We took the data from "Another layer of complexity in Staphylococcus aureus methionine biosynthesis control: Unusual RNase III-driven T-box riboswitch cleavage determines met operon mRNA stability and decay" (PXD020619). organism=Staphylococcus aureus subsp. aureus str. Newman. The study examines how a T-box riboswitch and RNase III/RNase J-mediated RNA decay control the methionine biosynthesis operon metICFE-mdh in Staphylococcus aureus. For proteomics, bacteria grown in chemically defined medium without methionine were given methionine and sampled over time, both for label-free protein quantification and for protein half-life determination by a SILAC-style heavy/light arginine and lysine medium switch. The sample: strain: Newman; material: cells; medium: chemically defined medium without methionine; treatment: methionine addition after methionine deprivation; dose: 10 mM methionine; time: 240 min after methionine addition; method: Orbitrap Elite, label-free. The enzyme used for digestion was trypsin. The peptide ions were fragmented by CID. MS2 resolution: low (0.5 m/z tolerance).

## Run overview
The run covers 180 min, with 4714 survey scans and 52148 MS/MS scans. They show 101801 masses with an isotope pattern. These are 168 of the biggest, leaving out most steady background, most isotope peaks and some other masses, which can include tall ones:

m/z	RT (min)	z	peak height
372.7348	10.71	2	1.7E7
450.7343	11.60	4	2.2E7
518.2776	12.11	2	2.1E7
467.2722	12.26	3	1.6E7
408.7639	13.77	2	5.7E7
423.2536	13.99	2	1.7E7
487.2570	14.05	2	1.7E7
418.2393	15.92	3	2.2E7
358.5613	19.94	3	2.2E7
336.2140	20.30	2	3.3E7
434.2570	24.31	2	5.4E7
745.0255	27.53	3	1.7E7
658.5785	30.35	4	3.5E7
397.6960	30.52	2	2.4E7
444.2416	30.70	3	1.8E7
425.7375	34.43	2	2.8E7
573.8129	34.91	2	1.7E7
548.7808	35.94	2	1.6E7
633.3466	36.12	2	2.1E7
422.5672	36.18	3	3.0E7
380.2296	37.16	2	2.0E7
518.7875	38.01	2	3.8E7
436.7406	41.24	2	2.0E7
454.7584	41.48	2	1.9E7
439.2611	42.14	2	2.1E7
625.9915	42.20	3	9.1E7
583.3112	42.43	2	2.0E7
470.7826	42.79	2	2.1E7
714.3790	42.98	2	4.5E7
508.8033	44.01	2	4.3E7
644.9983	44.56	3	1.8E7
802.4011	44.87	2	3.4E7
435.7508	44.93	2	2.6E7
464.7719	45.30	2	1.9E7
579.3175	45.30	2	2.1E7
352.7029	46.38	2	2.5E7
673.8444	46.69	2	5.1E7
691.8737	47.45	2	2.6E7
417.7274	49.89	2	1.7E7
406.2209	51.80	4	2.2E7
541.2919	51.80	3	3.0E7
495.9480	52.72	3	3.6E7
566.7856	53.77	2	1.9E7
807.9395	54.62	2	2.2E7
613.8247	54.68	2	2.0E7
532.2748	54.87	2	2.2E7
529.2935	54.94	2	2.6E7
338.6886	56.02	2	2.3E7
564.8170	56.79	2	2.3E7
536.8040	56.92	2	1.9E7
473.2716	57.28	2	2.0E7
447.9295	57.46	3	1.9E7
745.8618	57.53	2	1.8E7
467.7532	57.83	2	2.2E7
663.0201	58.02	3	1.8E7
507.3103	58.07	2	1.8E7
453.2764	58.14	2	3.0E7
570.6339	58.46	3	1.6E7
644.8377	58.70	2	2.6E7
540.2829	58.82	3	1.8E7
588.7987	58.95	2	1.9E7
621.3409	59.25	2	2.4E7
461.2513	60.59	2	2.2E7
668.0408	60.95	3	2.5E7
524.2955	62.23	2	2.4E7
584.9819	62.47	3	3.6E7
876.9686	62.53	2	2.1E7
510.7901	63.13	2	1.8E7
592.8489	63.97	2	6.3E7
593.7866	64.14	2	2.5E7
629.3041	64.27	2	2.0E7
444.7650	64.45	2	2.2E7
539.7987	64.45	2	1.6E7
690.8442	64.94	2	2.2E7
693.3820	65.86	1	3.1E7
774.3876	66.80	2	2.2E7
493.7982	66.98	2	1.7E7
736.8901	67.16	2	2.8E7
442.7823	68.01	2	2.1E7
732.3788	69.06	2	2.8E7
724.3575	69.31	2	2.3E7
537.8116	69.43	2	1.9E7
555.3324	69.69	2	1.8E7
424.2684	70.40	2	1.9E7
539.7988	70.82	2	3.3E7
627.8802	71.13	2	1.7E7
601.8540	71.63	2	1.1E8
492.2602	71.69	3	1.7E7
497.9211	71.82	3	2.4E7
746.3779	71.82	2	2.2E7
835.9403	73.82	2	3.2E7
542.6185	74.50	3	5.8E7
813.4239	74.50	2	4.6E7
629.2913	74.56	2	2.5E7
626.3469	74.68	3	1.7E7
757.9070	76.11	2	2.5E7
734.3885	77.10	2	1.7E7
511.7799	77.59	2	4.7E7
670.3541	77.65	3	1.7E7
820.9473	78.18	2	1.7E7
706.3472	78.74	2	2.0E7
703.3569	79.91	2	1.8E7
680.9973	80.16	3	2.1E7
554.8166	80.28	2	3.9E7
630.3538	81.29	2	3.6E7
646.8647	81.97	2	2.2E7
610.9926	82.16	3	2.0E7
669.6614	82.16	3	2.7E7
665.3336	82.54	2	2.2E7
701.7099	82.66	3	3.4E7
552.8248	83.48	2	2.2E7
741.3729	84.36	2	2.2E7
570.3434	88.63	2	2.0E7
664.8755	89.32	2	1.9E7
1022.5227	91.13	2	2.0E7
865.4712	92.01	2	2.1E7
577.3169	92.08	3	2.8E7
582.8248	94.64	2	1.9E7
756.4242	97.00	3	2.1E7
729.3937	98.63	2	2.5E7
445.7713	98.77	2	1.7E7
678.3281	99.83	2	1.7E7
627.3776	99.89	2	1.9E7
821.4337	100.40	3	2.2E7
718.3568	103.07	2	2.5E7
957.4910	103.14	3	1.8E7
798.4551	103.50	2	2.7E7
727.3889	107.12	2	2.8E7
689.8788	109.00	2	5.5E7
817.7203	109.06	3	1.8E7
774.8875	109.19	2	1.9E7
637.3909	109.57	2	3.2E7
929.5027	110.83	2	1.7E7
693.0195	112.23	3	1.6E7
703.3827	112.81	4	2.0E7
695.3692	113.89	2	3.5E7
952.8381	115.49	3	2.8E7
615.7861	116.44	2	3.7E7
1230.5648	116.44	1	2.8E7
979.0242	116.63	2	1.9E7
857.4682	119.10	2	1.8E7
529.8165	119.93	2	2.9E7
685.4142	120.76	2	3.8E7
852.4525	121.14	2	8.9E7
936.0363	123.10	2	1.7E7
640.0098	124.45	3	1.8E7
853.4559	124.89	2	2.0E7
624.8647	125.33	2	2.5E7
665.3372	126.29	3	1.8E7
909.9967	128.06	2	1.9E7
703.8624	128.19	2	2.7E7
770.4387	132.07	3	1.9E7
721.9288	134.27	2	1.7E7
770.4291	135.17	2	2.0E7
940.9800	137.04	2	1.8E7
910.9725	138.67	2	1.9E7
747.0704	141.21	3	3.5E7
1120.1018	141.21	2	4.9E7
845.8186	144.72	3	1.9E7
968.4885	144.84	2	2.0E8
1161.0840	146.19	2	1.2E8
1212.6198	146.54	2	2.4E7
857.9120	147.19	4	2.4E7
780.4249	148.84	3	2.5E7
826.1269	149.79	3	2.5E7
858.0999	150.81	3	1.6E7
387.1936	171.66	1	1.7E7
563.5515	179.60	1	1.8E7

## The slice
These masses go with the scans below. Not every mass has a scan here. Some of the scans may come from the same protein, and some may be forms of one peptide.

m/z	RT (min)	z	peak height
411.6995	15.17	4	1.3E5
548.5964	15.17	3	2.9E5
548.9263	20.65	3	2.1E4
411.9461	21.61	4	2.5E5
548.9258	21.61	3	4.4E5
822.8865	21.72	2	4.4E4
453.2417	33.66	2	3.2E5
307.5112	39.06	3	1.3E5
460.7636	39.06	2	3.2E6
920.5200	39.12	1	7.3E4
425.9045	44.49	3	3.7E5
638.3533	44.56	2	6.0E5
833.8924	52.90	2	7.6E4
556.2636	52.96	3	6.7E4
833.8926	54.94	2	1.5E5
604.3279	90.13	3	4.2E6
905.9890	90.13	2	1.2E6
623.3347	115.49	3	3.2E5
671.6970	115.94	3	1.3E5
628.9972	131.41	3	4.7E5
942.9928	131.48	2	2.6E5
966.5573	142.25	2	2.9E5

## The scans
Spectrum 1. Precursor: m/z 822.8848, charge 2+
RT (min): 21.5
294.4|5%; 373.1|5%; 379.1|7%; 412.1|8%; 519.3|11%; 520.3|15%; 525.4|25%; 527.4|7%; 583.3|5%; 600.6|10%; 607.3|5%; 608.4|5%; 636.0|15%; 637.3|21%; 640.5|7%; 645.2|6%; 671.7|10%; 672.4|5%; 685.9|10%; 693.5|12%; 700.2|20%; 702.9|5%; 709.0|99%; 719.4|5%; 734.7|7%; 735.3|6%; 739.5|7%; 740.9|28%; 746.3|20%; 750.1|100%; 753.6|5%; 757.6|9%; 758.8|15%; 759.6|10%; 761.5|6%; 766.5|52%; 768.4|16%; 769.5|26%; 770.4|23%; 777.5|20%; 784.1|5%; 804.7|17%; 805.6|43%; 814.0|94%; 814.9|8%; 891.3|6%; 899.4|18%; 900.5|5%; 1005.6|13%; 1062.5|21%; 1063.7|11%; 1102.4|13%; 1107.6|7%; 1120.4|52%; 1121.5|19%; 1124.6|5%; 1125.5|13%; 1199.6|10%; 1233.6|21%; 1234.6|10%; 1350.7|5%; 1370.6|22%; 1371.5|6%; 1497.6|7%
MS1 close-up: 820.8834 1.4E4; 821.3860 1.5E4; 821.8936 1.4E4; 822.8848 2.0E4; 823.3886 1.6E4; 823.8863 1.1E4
Call: IN(+0.98)GC(+57.02)HYC(+57.02)VDIHKK
P(correct): 0.98
Other candidates: none in contention
Ion assignments: 412.1 y(3)+, 525.4 y(4)+, 583.3 b(5)+, 600.6 y(9)++, 640.5 y(5)+, 685.9 b(11)++, 709.0 y(11)++, 739.5 y(6)+, 746.3 b(6)+, 750.1 b(12)++, 757.6 y(12)-H2O++, 766.5 y(12)++, 814.0 parent-H2O++, 899.4 y(7)+, 900.5 y(7)+ M+1, 1005.6 b(8)+, 1062.5 y(8)+, 1063.7 y(8)+ M+1, 1102.4 b(9)-H2O+, 1120.4 b(9)+, 1121.5 b(9)+ M+1, 1199.6 y(9)+, 1233.6 b(10)+, 1234.6 b(10)+ M+1, 1370.6 b(11)+, 1371.5 b(11)+ M+1

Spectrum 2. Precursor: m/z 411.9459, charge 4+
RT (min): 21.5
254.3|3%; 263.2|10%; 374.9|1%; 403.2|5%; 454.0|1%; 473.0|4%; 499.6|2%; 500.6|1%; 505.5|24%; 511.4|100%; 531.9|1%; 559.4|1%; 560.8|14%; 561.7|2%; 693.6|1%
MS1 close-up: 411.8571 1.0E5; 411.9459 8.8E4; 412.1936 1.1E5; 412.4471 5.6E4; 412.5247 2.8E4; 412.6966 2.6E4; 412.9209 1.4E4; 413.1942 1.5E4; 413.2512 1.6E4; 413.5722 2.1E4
Call: IN(+0.98)GC(+57.02)HYC(+57.02)VDIHKK
P(correct): 0.90
Other candidates: none in contention
Ion assignments: 263.2 y(4)++, 473.0 y(11)+++, 505.5 y(12)-H2O+++, 511.4 y(12)+++, 560.8 b(9)++

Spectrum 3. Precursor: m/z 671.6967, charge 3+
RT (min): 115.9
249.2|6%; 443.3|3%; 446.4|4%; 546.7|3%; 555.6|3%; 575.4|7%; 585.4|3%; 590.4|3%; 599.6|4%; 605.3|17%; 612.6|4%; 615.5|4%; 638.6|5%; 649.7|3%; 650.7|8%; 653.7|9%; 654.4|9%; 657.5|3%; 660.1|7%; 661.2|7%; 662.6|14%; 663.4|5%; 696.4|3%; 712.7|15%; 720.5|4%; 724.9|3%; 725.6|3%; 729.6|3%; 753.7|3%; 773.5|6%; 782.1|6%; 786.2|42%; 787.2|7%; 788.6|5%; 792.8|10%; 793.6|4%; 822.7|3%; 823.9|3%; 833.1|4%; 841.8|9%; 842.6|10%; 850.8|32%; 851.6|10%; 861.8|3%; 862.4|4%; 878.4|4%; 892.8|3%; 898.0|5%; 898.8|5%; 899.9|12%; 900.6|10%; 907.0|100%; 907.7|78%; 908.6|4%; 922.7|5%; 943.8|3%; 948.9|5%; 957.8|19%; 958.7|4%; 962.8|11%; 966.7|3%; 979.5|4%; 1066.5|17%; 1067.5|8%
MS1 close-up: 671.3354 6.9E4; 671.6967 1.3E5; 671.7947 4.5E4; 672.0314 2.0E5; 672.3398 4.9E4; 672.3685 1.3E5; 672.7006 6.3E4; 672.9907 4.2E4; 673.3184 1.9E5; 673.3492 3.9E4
Call: VTLEFAEMLNSIKDFKK
P(correct): 0.99
Other candidates: none in contention
Ion assignments: 443.3 b(4)+, 590.4 b(5)+, 605.3 y(15)+++, 612.6 y(10)++, 712.7 y(12)++, 786.2 y(13)++, 841.8 y(14)-H2O++ or y(14)-NH3++, 850.8 y(14)++, 907.0 y(15)++, 957.8 y(16)++, 979.5 y(8)+

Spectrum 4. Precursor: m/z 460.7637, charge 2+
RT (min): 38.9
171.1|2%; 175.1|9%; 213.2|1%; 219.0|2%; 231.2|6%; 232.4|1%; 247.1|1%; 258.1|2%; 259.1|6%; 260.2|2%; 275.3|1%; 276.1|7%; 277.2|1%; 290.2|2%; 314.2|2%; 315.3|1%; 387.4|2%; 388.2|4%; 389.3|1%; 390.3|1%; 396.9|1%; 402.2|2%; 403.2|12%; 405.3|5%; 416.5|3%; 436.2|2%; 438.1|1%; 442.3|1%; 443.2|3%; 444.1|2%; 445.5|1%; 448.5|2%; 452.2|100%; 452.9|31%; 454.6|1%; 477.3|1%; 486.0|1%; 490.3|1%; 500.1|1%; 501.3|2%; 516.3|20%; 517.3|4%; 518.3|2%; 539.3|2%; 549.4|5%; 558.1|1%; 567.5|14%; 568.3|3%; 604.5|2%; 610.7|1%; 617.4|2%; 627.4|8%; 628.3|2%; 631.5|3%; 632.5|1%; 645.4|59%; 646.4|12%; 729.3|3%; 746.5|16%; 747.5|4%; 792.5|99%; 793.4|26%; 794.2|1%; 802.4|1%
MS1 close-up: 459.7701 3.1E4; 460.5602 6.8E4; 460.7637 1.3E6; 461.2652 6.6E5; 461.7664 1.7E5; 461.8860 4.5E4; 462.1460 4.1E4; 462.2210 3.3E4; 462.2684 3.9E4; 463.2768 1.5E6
Call: KFEIIDR
P(correct): 0.99
Other candidates: none in contention
Ion assignments: 175.1 y(1)+, 258.1 b(2)-H2O+, 259.1 b(2)-NH3+, 276.1 b(2)+, 387.4 b(3)-H2O+, 388.2 b(3)-NH3+, 389.3 b(3)-NH3+ M+1, 403.2 y(3)+, 405.3 b(3)+, 452.2 parent-H2O++, 516.3 y(4)+, 517.3 y(4)+ M+1, 627.4 y(5)-H2O+, 631.5 b(5)+, 632.5 b(5)+ M+1, 645.4 y(5)+, 646.4 y(5)+ M+1, 729.3 b(6)-NH3+, 746.5 b(6)+, 747.5 b(6)+ M+1, 792.5 y(6)+, 793.4 y(6)+ M+1

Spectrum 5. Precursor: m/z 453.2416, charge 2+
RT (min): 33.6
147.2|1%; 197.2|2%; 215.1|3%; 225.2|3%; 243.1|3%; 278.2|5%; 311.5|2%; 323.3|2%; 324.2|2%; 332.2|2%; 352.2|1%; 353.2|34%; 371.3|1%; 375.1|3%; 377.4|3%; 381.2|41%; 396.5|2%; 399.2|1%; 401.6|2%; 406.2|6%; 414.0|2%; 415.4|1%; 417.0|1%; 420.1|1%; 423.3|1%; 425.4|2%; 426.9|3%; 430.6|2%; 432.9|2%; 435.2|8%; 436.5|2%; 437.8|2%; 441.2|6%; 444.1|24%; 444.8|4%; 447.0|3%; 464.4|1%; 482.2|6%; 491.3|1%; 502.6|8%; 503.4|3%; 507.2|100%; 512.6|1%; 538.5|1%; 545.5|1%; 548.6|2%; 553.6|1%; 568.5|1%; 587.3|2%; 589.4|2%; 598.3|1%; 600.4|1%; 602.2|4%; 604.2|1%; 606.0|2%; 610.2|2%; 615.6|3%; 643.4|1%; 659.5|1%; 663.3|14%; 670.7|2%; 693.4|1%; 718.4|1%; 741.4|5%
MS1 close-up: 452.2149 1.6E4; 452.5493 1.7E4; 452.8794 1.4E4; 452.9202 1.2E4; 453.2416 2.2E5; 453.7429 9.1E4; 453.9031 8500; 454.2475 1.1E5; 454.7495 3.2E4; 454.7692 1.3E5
Call: ELGVTQMK
P(correct): 0.99
Other candidates: none in contention
Ion assignments: 215.1 a(2)+, 225.2 b(2)-H2O+, 243.1 b(2)+, 278.2 y(2)+, 332.2 y(6)++, 381.2 b(4)-H2O+, 406.2 y(3)+, 444.1 parent-H2O++, 482.2 b(5)-H2O+, 507.2 y(4)+, 663.3 y(6)+, 741.4 b(7)-H2O+

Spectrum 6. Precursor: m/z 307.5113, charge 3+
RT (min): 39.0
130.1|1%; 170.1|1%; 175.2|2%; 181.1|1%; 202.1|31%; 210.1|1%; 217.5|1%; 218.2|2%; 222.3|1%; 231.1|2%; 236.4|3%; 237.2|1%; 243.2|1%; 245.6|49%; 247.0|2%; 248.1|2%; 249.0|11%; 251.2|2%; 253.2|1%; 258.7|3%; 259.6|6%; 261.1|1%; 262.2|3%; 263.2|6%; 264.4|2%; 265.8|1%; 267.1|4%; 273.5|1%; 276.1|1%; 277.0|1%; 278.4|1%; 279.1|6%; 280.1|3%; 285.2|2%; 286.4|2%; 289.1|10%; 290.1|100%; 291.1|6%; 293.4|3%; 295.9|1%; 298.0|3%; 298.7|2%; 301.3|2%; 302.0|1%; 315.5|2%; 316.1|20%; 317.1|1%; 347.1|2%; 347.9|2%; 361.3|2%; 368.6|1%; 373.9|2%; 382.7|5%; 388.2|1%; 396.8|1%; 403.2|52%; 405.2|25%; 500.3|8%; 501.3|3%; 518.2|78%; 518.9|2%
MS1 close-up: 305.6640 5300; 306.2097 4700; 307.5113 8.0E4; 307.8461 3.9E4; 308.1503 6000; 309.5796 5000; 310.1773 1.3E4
Same neutral mass as scan 4, in a different charge state and at about the same time. The peaks in common include that scan's b(3)+, y(1)+ and y(3)+.
Call: KFEIIDR
P(correct): 0.99
Other candidates: none in contention
Ion assignments: 175.2 y(1)+, 202.1 y(3)++, 258.7 y(4)++, 259.6 b(4)++, 290.1 y(2)+, 316.1 b(5)++, 373.9 b(6)++, 403.2 y(3)+, 405.2 b(3)+, 500.3 b(4)-H2O+, 501.3 b(4)-H2O+ M+1, 518.2 b(4)+

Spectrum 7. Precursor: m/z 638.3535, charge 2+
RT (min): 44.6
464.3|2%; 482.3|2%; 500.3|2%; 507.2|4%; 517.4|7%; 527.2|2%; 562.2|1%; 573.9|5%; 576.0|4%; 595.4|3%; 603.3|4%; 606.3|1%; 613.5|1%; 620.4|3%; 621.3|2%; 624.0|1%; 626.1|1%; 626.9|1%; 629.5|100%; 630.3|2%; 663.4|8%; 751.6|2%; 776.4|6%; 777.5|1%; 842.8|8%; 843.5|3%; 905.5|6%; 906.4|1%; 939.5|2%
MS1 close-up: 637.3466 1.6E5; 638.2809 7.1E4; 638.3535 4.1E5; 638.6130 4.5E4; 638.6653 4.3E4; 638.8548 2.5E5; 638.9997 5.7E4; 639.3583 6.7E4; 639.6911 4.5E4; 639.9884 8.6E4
Against scan 5, the neutral mass is about 370.22 Da heavier. The peaks in common include that scan's y(4)+ and y(6)+. Shifted by that mass, divided by the ion's charge: scan 5's y(3)+ to 776.4 (y(7)+ here), y(6)++ to 517.4 (y(9)++ here).
Call: ELKELGVTQMK
P(correct): 0.99
Other candidates: none in contention
Ion assignments: 482.3 b(4)-H2O+, 507.2 y(4)+, 517.4 y(9)++, 573.9 y(10)++, 595.4 b(5)-H2O+, 629.5 parent-H2O++, 663.4 y(6)+, 751.6 b(7)-H2O+, 776.4 y(7)+, 777.5 y(7)+ M+1, 905.5 y(8)+, 906.4 y(8)+ M+1

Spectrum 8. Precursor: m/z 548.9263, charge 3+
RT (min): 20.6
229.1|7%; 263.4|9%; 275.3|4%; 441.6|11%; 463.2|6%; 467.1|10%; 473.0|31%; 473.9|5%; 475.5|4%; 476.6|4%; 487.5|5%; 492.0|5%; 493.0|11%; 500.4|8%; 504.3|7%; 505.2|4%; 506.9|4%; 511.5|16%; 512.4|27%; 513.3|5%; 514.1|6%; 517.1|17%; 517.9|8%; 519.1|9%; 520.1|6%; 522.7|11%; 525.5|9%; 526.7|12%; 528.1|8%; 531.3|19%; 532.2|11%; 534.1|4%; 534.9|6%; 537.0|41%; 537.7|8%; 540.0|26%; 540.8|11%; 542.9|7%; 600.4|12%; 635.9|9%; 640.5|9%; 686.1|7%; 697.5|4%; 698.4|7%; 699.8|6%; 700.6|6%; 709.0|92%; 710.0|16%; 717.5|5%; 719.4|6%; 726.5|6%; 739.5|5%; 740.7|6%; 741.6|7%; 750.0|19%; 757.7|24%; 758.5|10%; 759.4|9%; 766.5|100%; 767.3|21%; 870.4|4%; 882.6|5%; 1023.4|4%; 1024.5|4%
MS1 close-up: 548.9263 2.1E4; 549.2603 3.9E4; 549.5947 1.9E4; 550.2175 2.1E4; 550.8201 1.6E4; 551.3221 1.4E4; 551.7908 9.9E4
Same neutral mass as scan 1, in a different charge state. The peaks in common include that scan's b(11)++, b(12)++, y(4)+, y(5)+, y(6)+, y(9)++, y(11)++ and y(12)++.
Call: IN(+0.98)GC(+57.02)HYC(+57.02)VDIHKK
P(correct): 0.98
Other candidates: none in contention
Ion assignments: 229.1 b(2)+, 263.4 y(4)++, 275.3 y(2)+, 473.0 y(11)+++, 500.4 b(12)+++, 511.5 y(12)+++, 525.5 y(4)+, 600.4 y(9)++, 640.5 y(5)+, 686.1 b(11)++, 709.0 y(11)++, 739.5 y(6)+, 750.0 b(12)++, 766.5 y(12)++

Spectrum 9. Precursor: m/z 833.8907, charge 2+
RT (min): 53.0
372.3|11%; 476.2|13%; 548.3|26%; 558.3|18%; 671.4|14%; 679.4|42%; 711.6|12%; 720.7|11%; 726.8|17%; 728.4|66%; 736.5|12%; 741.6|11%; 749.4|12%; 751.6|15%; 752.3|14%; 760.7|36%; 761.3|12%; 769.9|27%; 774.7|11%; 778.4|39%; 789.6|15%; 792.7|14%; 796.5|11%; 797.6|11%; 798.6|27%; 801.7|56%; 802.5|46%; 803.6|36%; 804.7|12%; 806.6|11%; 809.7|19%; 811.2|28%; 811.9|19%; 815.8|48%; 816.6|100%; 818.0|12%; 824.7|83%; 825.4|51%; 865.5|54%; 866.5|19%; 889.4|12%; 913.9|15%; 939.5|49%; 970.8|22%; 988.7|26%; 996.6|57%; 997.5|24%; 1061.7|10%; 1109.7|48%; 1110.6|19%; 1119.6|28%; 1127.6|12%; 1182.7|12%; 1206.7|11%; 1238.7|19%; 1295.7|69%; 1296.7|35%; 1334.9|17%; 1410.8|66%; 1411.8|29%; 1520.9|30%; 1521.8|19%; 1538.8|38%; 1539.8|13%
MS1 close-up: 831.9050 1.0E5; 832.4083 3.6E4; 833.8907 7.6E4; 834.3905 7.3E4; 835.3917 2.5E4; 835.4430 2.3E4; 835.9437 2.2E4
Call: KQN(+0.98)GELMSVMSQGEK
P(correct): 0.98
Other candidates: none in contention
Ion assignments: 372.3 b(3)+, 548.3 y(5)+, 558.3 b(5)+, 671.4 b(6)+, 679.4 y(6)+, 769.9 y(14)++, 778.4 y(7)+, 824.7 parent-H2O++, 865.5 y(8)+, 866.5 y(8)+ M+1, 889.4 b(8)+, 988.7 b(9)+, 996.6 y(9)+, 997.5 y(9)+ M+1, 1109.7 y(10)+, 1110.6 y(10)+ M+1, 1119.6 b(10)+, 1206.7 b(11)+, 1238.7 y(11)+, 1295.7 y(12)+, 1296.7 y(12)+ M+1, 1334.9 b(12)+, 1410.8 y(13)+, 1411.8 y(13)+ M+1, 1520.9 b(14)+, 1538.8 y(14)+, 1539.8 y(14)+ M+1

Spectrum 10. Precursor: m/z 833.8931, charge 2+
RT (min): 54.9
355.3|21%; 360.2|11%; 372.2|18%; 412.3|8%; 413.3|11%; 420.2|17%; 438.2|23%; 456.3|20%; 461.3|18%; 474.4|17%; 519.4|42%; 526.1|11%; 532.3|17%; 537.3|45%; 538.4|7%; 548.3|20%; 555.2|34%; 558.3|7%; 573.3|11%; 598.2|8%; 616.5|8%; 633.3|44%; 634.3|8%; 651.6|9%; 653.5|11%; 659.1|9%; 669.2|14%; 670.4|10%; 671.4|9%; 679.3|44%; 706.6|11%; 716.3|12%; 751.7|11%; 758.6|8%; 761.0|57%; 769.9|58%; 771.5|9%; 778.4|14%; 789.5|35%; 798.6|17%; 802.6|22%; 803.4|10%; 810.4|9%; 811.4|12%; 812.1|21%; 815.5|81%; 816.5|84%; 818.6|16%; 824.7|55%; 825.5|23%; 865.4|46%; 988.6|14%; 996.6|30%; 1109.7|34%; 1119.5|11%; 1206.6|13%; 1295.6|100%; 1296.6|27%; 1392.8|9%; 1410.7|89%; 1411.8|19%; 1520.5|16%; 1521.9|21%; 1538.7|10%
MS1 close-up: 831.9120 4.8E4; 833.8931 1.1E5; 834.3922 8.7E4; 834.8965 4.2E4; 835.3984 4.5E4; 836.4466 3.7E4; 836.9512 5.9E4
The same precursor as scan 9, but 2 min later. Recurring here: scan 9's y(7)+, y(8)+, y(9)+, y(10)+, y(12)+, y(13)+, y(14)+ and y(14)++.
Call: KQN(+0.98)GELMSVMSQGEK
P(correct): 0.98
Other candidates: none in contention
Ion assignments: 355.3 b(3)-NH3+, 372.2 b(3)+, 412.3 b(4)-NH3+, 461.3 y(4)+, 548.3 y(5)+, 555.2 y(10)++, 558.3 b(5)+, 653.5 b(6)-H2O+, 679.3 y(6)+, 761.0 b(14)++ or y(14)-H2O++, 769.9 y(14)++, 778.4 y(7)+, 802.6 b(7)+, 803.4 b(7)+ M+1, 824.7 parent-H2O++, 865.4 y(8)+, 988.6 b(9)+, 996.6 y(9)+, 1109.7 y(10)+, 1119.5 b(10)+, 1206.6 b(11)+, 1295.6 y(12)+, 1296.6 y(12)+ M+1, 1410.7 y(13)+, 1411.8 y(13)+ M+1, 1538.7 y(14)+

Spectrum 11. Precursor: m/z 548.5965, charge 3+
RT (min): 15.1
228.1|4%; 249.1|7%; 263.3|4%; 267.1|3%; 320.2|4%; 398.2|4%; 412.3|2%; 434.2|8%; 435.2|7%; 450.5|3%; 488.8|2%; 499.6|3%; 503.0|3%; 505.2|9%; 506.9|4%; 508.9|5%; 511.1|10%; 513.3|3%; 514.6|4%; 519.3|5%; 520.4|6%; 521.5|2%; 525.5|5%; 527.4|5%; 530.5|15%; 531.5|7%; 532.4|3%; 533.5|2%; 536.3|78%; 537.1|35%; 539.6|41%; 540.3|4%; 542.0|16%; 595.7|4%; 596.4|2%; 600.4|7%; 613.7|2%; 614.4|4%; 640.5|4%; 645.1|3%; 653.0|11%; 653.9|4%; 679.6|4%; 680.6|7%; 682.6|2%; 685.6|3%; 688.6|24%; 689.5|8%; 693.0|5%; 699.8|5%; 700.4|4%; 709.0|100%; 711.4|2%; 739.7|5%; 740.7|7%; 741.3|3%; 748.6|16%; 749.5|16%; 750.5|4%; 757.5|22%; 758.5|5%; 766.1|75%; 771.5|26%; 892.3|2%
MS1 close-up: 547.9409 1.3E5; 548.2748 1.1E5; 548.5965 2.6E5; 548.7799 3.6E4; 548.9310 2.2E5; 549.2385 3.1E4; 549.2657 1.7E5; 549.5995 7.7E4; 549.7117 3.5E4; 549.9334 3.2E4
Relative to scan 1, this peptide measures about 0.99 Da lighter. Shared peaks include scan 1's y(3)+, y(4)+, y(5)+, y(9)++, y(11)++ and y(12)++.
Call: INGC(+57.02)HYC(+57.02)VDIHKK
P(correct): 0.99
Other candidates: none in contention
Ion assignments: 228.1 b(2)+, 412.3 y(3)+, 511.1 y(12)+++, 525.5 y(4)+, 600.4 y(9)++, 640.5 y(5)+, 709.0 y(11)++, 749.5 b(12)++, 766.1 y(12)++

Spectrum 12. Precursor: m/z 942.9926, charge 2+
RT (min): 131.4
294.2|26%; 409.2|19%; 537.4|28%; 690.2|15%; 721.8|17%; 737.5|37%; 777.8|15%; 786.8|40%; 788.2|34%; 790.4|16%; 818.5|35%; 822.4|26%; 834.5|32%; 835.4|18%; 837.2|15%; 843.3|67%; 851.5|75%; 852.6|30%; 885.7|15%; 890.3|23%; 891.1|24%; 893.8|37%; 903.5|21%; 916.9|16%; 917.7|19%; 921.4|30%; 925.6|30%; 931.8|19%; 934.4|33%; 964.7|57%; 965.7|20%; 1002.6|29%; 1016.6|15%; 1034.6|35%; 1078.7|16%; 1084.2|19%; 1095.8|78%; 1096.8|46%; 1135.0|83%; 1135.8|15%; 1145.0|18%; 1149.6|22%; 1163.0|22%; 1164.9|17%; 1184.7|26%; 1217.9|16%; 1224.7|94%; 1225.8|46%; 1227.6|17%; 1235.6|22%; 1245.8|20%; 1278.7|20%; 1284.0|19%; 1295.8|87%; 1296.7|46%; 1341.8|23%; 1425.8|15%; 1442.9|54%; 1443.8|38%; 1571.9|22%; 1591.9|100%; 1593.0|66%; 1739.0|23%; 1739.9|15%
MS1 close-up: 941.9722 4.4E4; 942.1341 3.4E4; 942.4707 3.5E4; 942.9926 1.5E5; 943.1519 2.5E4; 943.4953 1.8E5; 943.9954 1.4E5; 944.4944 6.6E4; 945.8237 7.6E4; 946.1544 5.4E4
Compared with scan 3, this peptide measures about 128.10 Da lighter. Shifted by that mass, divided by the ion's charge: scan 3's y(8)+ to 851.5 (y(7)+ here), y(14)++ to 786.8 (y(13)++ here), y(15)++ to 843.3 (y(14)++ here), y(16)++ to 893.8 (y(15)++ here).
Call: VTLEFAEMLNSIKDFK
P(correct): 0.99
Other candidates: none in contention
Ion assignments: 294.2 y(2)+, 409.2 y(3)+, 537.4 y(4)+, 737.5 y(6)+, 786.8 y(13)++, 790.4 b(7)+, 843.3 y(14)++, 851.5 y(7)+, 852.6 y(7)+ M+1, 893.8 y(15)++, 903.5 b(8)-H2O+, 921.4 b(8)+, 934.4 parent-H2O++, 964.7 y(8)+, 965.7 y(8)+ M+1, 1016.6 b(9)-H2O+, 1034.6 b(9)+, 1078.7 y(9)-NH3+, 1095.8 y(9)+, 1096.8 y(9)+ M+1, 1224.7 y(10)+, 1225.8 y(10)+ M+1, 1235.6 b(11)+, 1278.7 y(11)-NH3+, 1295.8 y(11)+, 1296.7 y(11)+ M+1, 1425.8 y(12)-NH3+, 1442.9 y(12)+, 1443.8 y(12)+ M+1, 1571.9 y(13)+, 1591.9 b(14)+, 1593.0 b(14)+ M+1, 1739.0 b(15)+, 1739.9 b(15)+ M+1

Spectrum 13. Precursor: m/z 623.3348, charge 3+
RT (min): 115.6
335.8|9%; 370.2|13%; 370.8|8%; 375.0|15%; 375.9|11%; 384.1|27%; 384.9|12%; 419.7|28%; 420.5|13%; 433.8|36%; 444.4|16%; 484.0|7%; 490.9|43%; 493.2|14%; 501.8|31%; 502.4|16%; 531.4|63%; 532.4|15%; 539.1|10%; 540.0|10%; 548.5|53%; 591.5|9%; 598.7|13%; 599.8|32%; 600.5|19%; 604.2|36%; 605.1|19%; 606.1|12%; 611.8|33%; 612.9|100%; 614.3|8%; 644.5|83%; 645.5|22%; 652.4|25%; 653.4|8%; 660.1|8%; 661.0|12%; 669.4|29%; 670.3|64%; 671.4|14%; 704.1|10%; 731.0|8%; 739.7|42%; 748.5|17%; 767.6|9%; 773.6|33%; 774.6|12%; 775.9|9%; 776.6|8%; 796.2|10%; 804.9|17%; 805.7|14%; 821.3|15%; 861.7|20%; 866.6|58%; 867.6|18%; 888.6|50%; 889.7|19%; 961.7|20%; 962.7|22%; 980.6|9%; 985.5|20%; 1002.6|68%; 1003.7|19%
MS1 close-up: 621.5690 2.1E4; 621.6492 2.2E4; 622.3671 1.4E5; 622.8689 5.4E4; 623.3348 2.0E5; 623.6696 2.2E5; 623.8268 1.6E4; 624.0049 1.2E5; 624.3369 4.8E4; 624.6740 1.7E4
Call: (+57.02)-FIHQSPVNDELSALIK
P(correct): 0.40
Other candidates: FIH(+57.02)QSPVNDELSALIK (0.20); something else (0.40)
Ion assignments (first sequence): 335.8 b(5)++, 433.8 b(7)++, 444.4 y(4)+, 490.9 b(8)++, 501.8 y(9)++, 531.4 y(5)+, 532.4 y(5)+ M+1, 548.5 b(9)++, 599.8 y(11)++, 612.9 b(10)++, 644.5 y(6)+, 645.5 y(6)+ M+1, 652.4 b(5)-H2O+, 669.4 b(11)++, 670.3 b(5)+, 671.4 b(5)+ M+1, 704.1 b(12)-H2O++, 748.5 b(13)++, 773.6 y(7)+, 774.6 y(7)+ M+1, 804.9 b(14)++, 861.7 b(15)++, 866.6 b(7)+, 867.6 b(7)+ M+1, 888.6 y(8)+, 889.7 y(8)+ M+1, 980.6 b(8)+, 1002.6 y(9)+, 1003.7 y(9)+ M+1

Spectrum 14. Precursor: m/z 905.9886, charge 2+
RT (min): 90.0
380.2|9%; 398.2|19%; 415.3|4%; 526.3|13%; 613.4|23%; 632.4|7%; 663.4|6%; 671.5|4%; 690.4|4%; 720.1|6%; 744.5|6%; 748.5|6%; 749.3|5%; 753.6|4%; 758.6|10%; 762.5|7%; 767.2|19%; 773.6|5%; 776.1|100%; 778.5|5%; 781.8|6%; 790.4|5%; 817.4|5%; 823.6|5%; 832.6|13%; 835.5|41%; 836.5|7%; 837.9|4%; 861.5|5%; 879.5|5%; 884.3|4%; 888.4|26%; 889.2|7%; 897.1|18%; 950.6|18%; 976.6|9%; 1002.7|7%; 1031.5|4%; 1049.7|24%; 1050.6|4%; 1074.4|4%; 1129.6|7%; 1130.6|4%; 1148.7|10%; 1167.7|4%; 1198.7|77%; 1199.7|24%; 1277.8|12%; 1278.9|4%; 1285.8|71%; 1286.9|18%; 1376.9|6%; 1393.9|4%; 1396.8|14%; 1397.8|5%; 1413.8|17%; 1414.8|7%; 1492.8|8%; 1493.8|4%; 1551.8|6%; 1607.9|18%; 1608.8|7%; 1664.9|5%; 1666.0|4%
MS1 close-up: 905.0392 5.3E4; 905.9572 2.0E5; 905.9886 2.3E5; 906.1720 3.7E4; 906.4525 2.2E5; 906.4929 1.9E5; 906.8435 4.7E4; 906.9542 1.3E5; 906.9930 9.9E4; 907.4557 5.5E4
Call: FIHQSPVNDELSALIK
P(correct): 0.99
Other candidates: none in contention
Ion assignments: 380.2 b(3)-H2O+, 398.2 b(3)+, 526.3 b(4)+, 613.4 b(5)+, 767.2 y(14)-H2O++, 773.6 y(7)+, 776.1 y(14)++, 832.6 y(15)++, 888.4 y(8)+, 889.2 y(8)+ M+1, 897.1 parent-H2O++, 1002.7 y(9)+, 1167.7 b(10)+, 1198.7 y(11)+, 1199.7 y(11)+ M+1, 1285.8 y(12)+, 1286.9 y(12)+ M+1, 1396.8 y(13)-NH3+, 1397.8 y(13)-NH3+ M+1, 1413.8 y(13)+, 1414.8 y(13)+ M+1, 1551.8 b(14)+, 1664.9 b(15)+, 1666.0 b(15)+ M+1

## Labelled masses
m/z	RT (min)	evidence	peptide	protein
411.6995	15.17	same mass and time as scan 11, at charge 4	INGC(+57.02)HYC(+57.02)VDIHKK	Alkylhydroperoxidase AhpD family protein (A0A0H3KIR5)
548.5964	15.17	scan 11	INGC(+57.02)HYC(+57.02)VDIHKK	Alkylhydroperoxidase AhpD family protein (A0A0H3KIR5)
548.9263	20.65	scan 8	IN(+0.98)GC(+57.02)HYC(+57.02)VDIHKK	Alkylhydroperoxidase AhpD family protein (A0A0H3KIR5)
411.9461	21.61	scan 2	IN(+0.98)GC(+57.02)HYC(+57.02)VDIHKK	Alkylhydroperoxidase AhpD family protein (A0A0H3KIR5)
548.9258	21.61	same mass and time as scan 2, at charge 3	IN(+0.98)GC(+57.02)HYC(+57.02)VDIHKK	Alkylhydroperoxidase AhpD family protein (A0A0H3KIR5)
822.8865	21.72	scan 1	IN(+0.98)GC(+57.02)HYC(+57.02)VDIHKK	Alkylhydroperoxidase AhpD family protein (A0A0H3KIR5)
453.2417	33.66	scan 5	ELGVTQMK	Alkylhydroperoxidase AhpD family protein (A0A0H3KIR5)
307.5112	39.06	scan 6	KFEIIDR	Alkylhydroperoxidase AhpD family protein (A0A0H3KIR5)
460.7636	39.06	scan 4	KFEIIDR	Alkylhydroperoxidase AhpD family protein (A0A0H3KIR5)
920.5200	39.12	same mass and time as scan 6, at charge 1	KFEIIDR	Alkylhydroperoxidase AhpD family protein (A0A0H3KIR5)
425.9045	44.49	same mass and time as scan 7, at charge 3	ELKELGVTQMK	Alkylhydroperoxidase AhpD family protein (A0A0H3KIR5)
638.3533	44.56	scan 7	ELKELGVTQMK	Alkylhydroperoxidase AhpD family protein (A0A0H3KIR5)
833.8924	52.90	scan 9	KQN(+0.98)GELMSVMSQGEK	Alkylhydroperoxidase AhpD family protein (A0A0H3KIR5)
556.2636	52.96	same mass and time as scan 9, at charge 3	KQN(+0.98)GELMSVMSQGEK	Alkylhydroperoxidase AhpD family protein (A0A0H3KIR5)
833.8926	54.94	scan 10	KQN(+0.98)GELMSVMSQGEK	Alkylhydroperoxidase AhpD family protein (A0A0H3KIR5)
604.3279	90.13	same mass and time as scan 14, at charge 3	FIHQSPVNDELSALIK	Alkylhydroperoxidase AhpD family protein (A0A0H3KIR5)
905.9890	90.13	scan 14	FIHQSPVNDELSALIK	Alkylhydroperoxidase AhpD family protein (A0A0H3KIR5)
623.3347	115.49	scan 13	(+57.02)-FIHQSPVNDELSALIK (only a guess)	Alkylhydroperoxidase AhpD family protein (A0A0H3KIR5), if the peptide is right
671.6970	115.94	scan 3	VTLEFAEMLNSIKDFKK	Alkylhydroperoxidase AhpD family protein (A0A0H3KIR5)
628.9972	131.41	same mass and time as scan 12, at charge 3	VTLEFAEMLNSIKDFK	Alkylhydroperoxidase AhpD family protein (A0A0H3KIR5)
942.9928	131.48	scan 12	VTLEFAEMLNSIKDFK	Alkylhydroperoxidase AhpD family protein (A0A0H3KIR5)
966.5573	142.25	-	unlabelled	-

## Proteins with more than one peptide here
- Scans 1, 2, 3, 4, 5, 6, 7, 8, 9, 10, 11, 12 and 14: 8 peptides of Alkylhydroperoxidase AhpD family protein (NWMN_2371, A0A0H3KIR5). These scans cover residues 7-37, 43-66 and 85-107 of its 140 residues. Scan 13 may belong here too.